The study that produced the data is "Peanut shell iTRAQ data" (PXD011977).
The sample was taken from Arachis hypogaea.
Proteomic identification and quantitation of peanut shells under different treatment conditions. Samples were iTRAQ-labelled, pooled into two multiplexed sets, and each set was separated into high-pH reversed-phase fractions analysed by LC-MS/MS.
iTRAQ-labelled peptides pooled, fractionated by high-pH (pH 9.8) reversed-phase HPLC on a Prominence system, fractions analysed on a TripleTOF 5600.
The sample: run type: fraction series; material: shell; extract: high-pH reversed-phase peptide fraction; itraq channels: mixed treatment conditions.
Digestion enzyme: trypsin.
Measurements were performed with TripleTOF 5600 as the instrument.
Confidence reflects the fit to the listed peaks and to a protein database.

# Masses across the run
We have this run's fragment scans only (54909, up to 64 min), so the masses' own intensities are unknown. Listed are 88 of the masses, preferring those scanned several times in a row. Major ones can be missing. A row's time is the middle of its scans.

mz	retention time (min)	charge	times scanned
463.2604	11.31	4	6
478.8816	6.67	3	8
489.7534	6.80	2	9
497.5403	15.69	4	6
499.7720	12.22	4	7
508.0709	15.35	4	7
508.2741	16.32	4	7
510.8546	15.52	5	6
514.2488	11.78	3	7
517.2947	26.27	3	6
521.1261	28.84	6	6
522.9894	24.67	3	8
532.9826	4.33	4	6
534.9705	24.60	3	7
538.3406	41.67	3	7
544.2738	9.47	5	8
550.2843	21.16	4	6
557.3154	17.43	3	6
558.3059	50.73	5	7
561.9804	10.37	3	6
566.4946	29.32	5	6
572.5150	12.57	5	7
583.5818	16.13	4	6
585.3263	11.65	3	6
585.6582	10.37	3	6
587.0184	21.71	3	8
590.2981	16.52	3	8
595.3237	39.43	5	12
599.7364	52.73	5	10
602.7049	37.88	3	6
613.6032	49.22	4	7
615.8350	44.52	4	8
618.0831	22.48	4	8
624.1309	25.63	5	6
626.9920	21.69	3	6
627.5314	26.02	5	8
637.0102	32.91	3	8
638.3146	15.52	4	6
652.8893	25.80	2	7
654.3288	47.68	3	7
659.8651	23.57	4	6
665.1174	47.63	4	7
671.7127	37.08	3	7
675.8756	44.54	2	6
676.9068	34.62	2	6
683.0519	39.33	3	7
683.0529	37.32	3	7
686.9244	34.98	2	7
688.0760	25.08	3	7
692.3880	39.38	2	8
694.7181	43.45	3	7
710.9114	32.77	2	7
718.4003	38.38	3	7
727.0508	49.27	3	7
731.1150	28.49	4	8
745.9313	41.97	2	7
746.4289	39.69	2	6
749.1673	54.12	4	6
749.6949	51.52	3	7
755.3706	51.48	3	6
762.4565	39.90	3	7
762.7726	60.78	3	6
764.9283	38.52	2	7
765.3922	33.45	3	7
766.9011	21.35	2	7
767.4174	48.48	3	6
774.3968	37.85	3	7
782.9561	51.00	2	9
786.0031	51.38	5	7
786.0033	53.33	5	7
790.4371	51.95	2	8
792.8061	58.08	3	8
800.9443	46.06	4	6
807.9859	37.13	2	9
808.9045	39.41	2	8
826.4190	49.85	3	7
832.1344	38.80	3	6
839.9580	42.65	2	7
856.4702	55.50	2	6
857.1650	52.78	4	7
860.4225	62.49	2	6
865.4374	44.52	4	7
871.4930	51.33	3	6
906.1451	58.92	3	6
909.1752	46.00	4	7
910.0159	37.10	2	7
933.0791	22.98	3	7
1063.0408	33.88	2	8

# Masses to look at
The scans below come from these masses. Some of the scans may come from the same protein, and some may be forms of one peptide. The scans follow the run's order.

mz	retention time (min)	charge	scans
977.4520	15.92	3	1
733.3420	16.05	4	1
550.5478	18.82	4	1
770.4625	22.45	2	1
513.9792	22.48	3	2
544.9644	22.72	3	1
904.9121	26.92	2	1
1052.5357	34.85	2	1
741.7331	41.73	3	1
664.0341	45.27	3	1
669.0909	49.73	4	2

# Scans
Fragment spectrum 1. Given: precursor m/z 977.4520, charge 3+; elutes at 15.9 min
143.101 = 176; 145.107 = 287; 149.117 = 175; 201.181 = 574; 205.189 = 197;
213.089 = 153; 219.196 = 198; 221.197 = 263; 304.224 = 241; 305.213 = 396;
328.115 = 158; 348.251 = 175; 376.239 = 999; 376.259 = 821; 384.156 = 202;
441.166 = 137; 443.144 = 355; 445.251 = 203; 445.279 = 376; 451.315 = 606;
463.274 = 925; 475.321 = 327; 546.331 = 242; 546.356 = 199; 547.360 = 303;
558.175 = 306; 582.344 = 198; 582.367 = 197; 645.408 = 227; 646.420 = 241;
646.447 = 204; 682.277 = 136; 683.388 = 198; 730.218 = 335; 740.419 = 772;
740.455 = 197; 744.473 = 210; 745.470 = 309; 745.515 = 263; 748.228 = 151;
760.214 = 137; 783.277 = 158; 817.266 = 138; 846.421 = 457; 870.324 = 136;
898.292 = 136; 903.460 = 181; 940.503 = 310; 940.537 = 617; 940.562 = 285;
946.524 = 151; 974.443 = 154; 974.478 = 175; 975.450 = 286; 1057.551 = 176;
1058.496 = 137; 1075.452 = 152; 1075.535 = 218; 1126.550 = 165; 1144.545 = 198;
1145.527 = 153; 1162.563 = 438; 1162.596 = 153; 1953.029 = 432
Identified fragments:
m/z 305.213: whole tag
m/z 348.251: a1
m/z 445.279: b2-H2O
m/z 451.315: y1
m/z 463.274: b2
m/z 582.367: y2
m/z 740.419: y4
m/z 846.421: b6
m/z 903.460: b7
m/z 940.537: y6
m/z 974.478: b8
m/z 1058.496: b9-NH3
m/z 1075.535: b9
m/z 1144.545: b10-H2O
m/z 1145.527: b10-NH3
m/z 1162.563: b10
ID: [+304.2054]-ASPGNDGATSPDDDDDGVSLGTMK[+304.2054], 0.90
Source protein: DUF7148 domain-containing protein (Ahy_A02g005641, A0A445E7F3)

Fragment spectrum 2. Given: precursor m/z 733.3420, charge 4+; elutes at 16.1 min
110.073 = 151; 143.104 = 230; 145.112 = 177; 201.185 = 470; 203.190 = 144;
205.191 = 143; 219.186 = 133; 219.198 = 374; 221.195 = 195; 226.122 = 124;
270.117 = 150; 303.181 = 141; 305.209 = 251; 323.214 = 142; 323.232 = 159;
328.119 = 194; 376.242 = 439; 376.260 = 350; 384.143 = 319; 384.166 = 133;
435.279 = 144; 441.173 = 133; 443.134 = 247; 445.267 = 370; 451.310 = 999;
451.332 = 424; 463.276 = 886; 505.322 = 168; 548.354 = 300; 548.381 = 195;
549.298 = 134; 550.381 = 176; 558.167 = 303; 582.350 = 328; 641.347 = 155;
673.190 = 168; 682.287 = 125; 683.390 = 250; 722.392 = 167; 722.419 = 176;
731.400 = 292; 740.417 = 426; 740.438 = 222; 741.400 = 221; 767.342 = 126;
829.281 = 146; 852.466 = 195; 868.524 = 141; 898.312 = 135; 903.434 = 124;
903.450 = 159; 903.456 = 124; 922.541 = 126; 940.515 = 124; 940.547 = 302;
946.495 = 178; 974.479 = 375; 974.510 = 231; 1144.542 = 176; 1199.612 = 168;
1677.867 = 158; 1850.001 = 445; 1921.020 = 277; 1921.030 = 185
Same neutral mass as scan 1, in a different charge state and at about the same time. Shared peaks include that scan's b2, b7, b8, y1 and y6.
Identified fragments:
m/z 305.209: whole tag
m/z 435.279: a2
m/z 441.173: PGNDG internal
m/z 445.267: b2-H2O
m/z 451.310: y1
m/z 463.276: b2
m/z 558.167: PDDDD internal
m/z 582.350: y2
m/z 673.190: PDDDDD internal
m/z 722.419: y4-H2O
m/z 731.400: b5
m/z 740.438: y4
m/z 903.450: b7
m/z 922.541: y6-H2O
m/z 940.547: y6
m/z 974.479: b8
m/z 1144.542: b10-H2O
ID: [+304.2054]-ASPGNDGATSPDDDDDGVSLGTMK[+304.2054], 0.90
Source protein: DUF7148 domain-containing protein (Ahy_A02g005641, A0A445E7F3)

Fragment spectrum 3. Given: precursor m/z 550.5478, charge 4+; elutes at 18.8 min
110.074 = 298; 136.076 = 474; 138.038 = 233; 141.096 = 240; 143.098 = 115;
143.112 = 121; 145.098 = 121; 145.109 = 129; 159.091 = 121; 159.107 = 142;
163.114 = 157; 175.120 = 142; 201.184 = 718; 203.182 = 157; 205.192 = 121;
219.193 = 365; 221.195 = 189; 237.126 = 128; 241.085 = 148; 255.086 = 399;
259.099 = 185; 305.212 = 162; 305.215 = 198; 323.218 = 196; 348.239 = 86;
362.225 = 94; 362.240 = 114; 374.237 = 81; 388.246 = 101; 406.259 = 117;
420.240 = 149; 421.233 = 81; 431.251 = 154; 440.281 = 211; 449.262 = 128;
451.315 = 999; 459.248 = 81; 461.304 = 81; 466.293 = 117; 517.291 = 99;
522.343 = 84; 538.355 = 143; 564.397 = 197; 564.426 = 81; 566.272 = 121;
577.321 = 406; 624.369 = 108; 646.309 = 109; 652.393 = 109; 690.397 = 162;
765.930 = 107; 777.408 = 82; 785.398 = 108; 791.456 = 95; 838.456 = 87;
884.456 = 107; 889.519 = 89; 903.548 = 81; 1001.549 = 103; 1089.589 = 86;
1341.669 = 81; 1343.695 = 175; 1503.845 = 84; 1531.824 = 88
Identified fragments:
m/z 305.212: whole tag
m/z 362.225: b1
m/z 431.251: b2-H2O
m/z 449.262: b2
m/z 451.315: y1
m/z 564.397: y2
m/z 577.321: b3
m/z 690.397: b4
m/z 791.456: b5
ID: [+304.2054]-GSQLTEEEEQSLIK[+304.2054], 0.99
Source protein: DUF4057 domain-containing protein (Ahy_B03g062253, A0A444ZTN0)

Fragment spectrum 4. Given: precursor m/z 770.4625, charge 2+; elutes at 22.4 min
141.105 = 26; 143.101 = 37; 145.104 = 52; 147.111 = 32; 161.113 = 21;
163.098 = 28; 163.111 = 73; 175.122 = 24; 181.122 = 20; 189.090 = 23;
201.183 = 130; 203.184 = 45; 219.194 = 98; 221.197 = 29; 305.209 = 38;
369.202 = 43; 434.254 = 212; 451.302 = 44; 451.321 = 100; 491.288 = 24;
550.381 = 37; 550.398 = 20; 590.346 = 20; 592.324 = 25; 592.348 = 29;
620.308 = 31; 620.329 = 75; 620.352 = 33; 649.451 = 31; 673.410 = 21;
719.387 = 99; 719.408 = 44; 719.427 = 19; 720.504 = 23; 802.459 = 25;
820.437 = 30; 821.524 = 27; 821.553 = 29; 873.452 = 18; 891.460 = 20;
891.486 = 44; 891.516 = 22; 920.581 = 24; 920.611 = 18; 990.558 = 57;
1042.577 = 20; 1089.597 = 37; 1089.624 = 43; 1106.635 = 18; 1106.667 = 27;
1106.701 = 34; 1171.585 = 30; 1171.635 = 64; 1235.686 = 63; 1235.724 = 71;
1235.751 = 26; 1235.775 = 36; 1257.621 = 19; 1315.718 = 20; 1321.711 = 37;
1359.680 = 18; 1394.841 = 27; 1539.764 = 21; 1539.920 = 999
Identified fragments:
m/z 434.254: b1
m/z 451.321: y1
m/z 550.381: y2
m/z 592.348: a2
m/z 620.329: b2
m/z 649.451: y3
m/z 719.408: b3
m/z 720.504: y4
m/z 820.437: b4
m/z 821.553: y5
m/z 891.486: b5
m/z 920.611: y6
m/z 990.558: b6
m/z 1089.624: b7
m/z 1106.701: y7
ID: [+304.2054]-EWVTAVVK[+304.2054], 0.99
Source protein: MPN domain-containing protein (Ahy_B06g080449, A0A444YHY9)

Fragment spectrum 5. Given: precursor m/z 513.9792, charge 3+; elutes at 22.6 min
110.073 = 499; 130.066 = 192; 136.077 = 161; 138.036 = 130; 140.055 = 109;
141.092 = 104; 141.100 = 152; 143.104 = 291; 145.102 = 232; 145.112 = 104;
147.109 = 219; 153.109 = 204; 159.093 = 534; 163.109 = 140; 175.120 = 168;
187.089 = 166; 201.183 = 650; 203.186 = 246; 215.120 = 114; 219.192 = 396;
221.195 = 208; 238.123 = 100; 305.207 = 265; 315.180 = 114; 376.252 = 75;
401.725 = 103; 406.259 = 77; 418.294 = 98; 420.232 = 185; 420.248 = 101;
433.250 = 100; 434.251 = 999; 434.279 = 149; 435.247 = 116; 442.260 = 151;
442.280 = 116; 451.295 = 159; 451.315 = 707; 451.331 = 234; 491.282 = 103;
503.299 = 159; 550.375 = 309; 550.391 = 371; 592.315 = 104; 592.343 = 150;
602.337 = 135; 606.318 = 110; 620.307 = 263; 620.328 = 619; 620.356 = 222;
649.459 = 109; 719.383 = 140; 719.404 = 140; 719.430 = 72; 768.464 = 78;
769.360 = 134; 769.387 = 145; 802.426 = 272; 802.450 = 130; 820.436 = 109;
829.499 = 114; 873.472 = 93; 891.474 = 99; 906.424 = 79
The same neutral mass as scan 4, at another charge and at about the same time. Shared peaks include that scan's b1, b2, b3, b4, b5, y1, y2 and y3.
Identified fragments:
m/z 159.093: imm(W)
m/z 305.207: whole tag
m/z 406.259: a1
m/z 434.251: b1
m/z 451.315: y1
m/z 550.391: y2
m/z 592.343: a2
m/z 620.328: b2
m/z 649.459: y3
m/z 719.404: b3
m/z 802.450: b4-H2O
m/z 820.436: b4
m/z 873.472: b5-H2O
m/z 891.474: b5
ID: [+304.2054]-EWVTAVVK[+304.2054], 0.99
Source protein: MPN domain-containing protein (Ahy_B06g080449, A0A444YHY9)

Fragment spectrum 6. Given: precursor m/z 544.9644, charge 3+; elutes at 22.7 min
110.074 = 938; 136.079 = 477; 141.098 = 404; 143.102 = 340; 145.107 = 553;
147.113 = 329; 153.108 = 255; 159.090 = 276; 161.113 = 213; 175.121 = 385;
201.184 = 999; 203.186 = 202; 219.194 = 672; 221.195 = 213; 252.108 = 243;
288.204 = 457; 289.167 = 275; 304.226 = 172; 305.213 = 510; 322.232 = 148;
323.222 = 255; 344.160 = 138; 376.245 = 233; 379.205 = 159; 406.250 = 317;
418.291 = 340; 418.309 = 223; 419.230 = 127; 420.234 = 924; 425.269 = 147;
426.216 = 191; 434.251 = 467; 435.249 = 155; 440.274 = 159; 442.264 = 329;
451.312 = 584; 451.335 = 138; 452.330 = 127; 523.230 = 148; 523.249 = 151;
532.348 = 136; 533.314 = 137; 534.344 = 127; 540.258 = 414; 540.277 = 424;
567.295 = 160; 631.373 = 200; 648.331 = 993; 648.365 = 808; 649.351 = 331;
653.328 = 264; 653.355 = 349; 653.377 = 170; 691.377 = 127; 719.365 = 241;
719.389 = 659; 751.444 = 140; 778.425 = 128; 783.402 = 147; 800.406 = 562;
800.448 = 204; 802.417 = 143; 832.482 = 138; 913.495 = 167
Identified fragments:
m/z 110.074: imm(H)
m/z 175.121: y1
m/z 289.167: y2
m/z 305.213: whole tag
m/z 420.234: b1
m/z 426.216: y3
m/z 523.230: y4-NH3
m/z 533.314: b2
m/z 540.258: y4
m/z 653.355: y5
m/z 719.389: b4
m/z 783.402: y6-NH3
m/z 800.406: y6
m/z 832.482: b5
m/z 913.495: y7
ID: [+304.2054]-DLDAIFINHNR isolated at M+1, 0.90

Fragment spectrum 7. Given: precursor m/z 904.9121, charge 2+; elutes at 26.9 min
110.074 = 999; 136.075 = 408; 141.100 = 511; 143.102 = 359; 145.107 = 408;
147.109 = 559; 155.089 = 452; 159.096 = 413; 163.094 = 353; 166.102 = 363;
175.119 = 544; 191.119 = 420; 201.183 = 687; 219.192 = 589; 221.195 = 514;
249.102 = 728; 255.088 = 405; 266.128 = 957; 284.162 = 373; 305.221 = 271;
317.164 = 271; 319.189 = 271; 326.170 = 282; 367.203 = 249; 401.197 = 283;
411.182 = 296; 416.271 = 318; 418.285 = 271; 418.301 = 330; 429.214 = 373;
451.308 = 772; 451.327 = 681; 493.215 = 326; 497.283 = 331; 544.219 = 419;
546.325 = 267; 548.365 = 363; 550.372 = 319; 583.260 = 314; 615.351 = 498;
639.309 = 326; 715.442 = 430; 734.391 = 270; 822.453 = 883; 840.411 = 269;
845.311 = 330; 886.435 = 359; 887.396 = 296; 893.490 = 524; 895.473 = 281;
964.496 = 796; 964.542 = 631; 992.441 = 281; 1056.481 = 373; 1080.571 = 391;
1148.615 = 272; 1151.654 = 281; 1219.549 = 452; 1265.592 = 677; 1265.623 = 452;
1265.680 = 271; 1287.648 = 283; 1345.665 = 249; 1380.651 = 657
Identified fragments:
m/z 110.074: imm(H)
m/z 136.075: imm(Y)
m/z 175.119: y1
m/z 249.102: b2-NH3
m/z 266.128: b2
m/z 401.197: a3
m/z 411.182: b3-H2O
m/z 544.219: b4
m/z 822.453: y7
m/z 845.311: b6
m/z 893.490: y8
m/z 1265.623: y11
m/z 1380.651: y12
ID: HQYDWDAATTANFLR, 0.99
Source protein: Xylose isomerase (Ahy_B03g064806, A0A445A0D9)

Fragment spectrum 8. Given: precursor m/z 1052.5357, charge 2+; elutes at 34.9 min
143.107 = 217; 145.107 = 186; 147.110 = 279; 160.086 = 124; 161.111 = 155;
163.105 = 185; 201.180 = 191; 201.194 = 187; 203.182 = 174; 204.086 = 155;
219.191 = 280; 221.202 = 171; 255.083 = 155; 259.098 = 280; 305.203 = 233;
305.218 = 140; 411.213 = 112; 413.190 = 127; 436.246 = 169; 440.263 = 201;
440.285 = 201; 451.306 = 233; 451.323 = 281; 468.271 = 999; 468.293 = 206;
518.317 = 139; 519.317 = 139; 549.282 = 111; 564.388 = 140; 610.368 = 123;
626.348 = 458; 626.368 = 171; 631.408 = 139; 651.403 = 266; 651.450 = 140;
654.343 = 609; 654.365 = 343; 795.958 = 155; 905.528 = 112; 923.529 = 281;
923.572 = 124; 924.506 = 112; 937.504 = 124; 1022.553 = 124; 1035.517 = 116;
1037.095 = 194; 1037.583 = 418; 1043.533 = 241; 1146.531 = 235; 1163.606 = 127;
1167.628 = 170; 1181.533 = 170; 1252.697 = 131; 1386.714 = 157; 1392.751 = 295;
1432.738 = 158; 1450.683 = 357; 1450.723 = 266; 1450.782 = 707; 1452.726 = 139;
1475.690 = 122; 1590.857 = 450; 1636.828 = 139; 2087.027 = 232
Identified fragments:
m/z 440.285: a1
m/z 451.323: y1
m/z 468.271: b1
m/z 626.368: a2
m/z 654.365: b2
m/z 905.528: y6-H2O
m/z 923.529: y6
m/z 937.504: b4
m/z 1043.533: parent-H2O++
m/z 1167.628: y8
m/z 1181.533: b6
m/z 1432.738: y10-H2O
m/z 1450.723: y10
m/z 1636.828: y11
ID: [+304.2054]-YWPWEDGTNSLK[+304.2054], 0.90
Source protein: Xylose isomerase (Ahy_B03g064806, A0A445A0D9)

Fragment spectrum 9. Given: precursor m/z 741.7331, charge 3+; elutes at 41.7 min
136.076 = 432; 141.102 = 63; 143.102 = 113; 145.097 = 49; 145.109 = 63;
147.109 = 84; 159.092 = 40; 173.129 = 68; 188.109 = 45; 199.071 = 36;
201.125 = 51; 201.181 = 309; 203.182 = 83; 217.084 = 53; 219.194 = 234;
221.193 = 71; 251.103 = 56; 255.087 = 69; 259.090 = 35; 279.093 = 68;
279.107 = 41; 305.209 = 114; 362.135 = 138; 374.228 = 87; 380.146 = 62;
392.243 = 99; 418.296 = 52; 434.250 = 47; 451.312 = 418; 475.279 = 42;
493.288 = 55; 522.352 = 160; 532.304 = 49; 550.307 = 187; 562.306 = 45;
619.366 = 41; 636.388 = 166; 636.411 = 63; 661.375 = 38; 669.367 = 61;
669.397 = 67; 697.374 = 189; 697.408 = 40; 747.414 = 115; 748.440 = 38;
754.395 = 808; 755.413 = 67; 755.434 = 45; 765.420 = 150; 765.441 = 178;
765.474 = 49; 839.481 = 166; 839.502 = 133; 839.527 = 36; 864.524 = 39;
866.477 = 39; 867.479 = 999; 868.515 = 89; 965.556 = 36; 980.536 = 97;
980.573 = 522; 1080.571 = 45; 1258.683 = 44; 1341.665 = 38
Identified fragments:
m/z 136.076: imm(Y)
m/z 251.103: YD-CO internal
m/z 279.093: YD internal
m/z 305.209: whole tag
m/z 392.243: b1
m/z 451.312: y1
m/z 475.279: b2-H2O
m/z 493.288: b2
m/z 522.352: y2
m/z 532.304: b3-H2O
m/z 550.307: b3
m/z 619.366: y3-NH3
m/z 636.388: y3
m/z 697.374: b4
m/z 747.414: y4-H2O
m/z 754.395: b5
m/z 755.413: y11-NH3++
m/z 765.441: y4
m/z 839.481: a6
m/z 864.524: y5
m/z 867.479: b6
m/z 965.556: y6
m/z 980.573: b7
m/z 1080.571: y7
m/z 1258.683: b9
m/z 1341.665: b10-H2O
ID: [+304.2054]-STGFGLIYDTVENAK[+304.2054], 0.99
Source protein: 40S ribosomal protein S24 (Ahy_A02g007789, A0A445EDF5)

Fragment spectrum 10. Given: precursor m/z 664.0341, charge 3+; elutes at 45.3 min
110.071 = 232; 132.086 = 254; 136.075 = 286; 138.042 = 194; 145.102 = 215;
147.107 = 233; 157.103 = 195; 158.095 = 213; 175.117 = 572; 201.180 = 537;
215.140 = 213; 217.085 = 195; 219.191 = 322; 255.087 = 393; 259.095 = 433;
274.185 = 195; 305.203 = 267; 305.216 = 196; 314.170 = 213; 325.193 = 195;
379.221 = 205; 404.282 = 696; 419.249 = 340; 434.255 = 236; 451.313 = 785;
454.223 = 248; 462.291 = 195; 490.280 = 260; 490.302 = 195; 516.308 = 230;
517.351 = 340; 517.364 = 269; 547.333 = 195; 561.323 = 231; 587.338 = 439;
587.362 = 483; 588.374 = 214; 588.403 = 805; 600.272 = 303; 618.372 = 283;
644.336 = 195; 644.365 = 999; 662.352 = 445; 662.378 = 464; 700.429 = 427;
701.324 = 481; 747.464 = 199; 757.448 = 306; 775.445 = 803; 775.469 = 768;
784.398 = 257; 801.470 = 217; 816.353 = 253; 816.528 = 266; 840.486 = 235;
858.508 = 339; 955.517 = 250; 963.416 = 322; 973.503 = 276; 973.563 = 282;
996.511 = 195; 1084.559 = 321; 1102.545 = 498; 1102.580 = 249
Identified fragments:
m/z 158.095: y1-NH3
m/z 175.117: y1
m/z 274.185: y2
m/z 314.170: LAE internal
m/z 419.249: b1
m/z 462.291: a2
m/z 490.302: b2
m/z 516.308: y4
m/z 561.323: b3
m/z 587.362: y5
m/z 644.365: b4-H2O
m/z 662.378: b4
m/z 700.429: y6
m/z 747.464: a5
m/z 757.448: b5-H2O
m/z 775.469: b5
m/z 801.470: y7
m/z 840.486: y8-H2O
m/z 858.508: y8
m/z 955.517: y9-H2O
m/z 1084.559: y10-H2O
m/z 1102.580: y10
ID: [+304.2054]-NAATLIEDGTLAELVR, 0.99
Source protein: Xylose isomerase (Ahy_B03g064806, A0A445A0D9)

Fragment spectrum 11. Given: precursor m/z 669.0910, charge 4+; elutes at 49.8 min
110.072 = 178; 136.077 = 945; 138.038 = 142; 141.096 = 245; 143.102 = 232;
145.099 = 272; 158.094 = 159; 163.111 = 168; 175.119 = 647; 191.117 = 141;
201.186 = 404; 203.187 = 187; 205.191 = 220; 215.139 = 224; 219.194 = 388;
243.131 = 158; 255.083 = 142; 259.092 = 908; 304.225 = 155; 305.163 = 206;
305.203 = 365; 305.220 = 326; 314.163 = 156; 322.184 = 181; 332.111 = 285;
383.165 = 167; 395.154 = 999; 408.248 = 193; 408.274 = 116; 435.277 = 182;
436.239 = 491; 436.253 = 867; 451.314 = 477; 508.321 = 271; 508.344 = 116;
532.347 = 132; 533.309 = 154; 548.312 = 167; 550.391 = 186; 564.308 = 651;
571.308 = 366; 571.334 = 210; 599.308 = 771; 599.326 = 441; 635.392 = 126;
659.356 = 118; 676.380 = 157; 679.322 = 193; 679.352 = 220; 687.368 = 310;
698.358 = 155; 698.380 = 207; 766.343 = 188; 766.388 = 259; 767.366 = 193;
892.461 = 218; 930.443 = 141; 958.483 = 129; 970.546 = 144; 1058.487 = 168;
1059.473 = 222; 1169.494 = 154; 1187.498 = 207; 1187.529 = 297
Identified fragments:
m/z 136.077: imm(Y)
m/z 158.094: y1-NH3
m/z 175.119: y1
m/z 305.163: y2-NH3
m/z 322.184: y2
m/z 332.111: SDE internal
m/z 435.277: y3
m/z 436.253: b1
m/z 564.308: y4
m/z 599.308: b2
m/z 679.352: y5
m/z 698.380: b3
m/z 1058.487: y8
m/z 1169.494: y9-H2O
m/z 1187.529: y9
ID: [+304.2054]-MYVQDK[+304.2054]IEEYSDEIFR, 0.99
Source protein: a variant or close relative of Ferredoxin--NADP reductase, chloroplastic (Ahy_B04g069861, A0A444ZDS3)

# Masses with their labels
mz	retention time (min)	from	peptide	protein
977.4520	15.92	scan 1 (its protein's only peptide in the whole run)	[+304.2054]-ASPGNDGATSPDDDDDGVSLGTMK[+304.2054]	DUF7148 domain-containing protein (A0A445E7F3) (rests on one peptide)
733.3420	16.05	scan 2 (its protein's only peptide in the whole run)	[+304.2054]-ASPGNDGATSPDDDDDGVSLGTMK[+304.2054]	DUF7148 domain-containing protein (A0A445E7F3) (rests on one peptide)
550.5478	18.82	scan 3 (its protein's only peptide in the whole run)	[+304.2054]-GSQLTEEEEQSLIK[+304.2054]	DUF4057 domain-containing protein (A0A444ZTN0) (rests on one peptide)
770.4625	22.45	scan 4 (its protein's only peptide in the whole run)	[+304.2054]-EWVTAVVK[+304.2054]	MPN domain-containing protein (A0A444YHY9) (rests on one peptide)
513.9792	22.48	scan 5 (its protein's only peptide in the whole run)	[+304.2054]-EWVTAVVK[+304.2054]	MPN domain-containing protein (A0A444YHY9) (rests on one peptide)
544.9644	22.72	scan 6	[+304.2054]-DLDAIFINHNR isolated at M+1	-
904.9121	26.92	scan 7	HQYDWDAATTANFLR	Xylose isomerase (A0A445A0D9)
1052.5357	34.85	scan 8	[+304.2054]-YWPWEDGTNSLK[+304.2054]	Xylose isomerase (A0A445A0D9)
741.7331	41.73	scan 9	[+304.2054]-STGFGLIYDTVENAK[+304.2054]	40S ribosomal protein S24 (A0A445EDF5)
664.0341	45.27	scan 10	[+304.2054]-NAATLIEDGTLAELVR	Xylose isomerase (A0A445A0D9)
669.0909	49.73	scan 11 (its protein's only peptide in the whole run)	[+304.2054]-MYVQDK[+304.2054]IEEYSDEIFR	a variant or close relative of Ferredoxin--NADP reductase, chloroplastic (A0A444ZDS3) (rests on one peptide)

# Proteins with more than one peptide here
- Scans 7, 8 and 10: 3 peptides of Xylose isomerase (Ahy_B03g064806, A0A445A0D9). These scans cover residues 106-117, 306-320 and 434-449 of its 501 residues.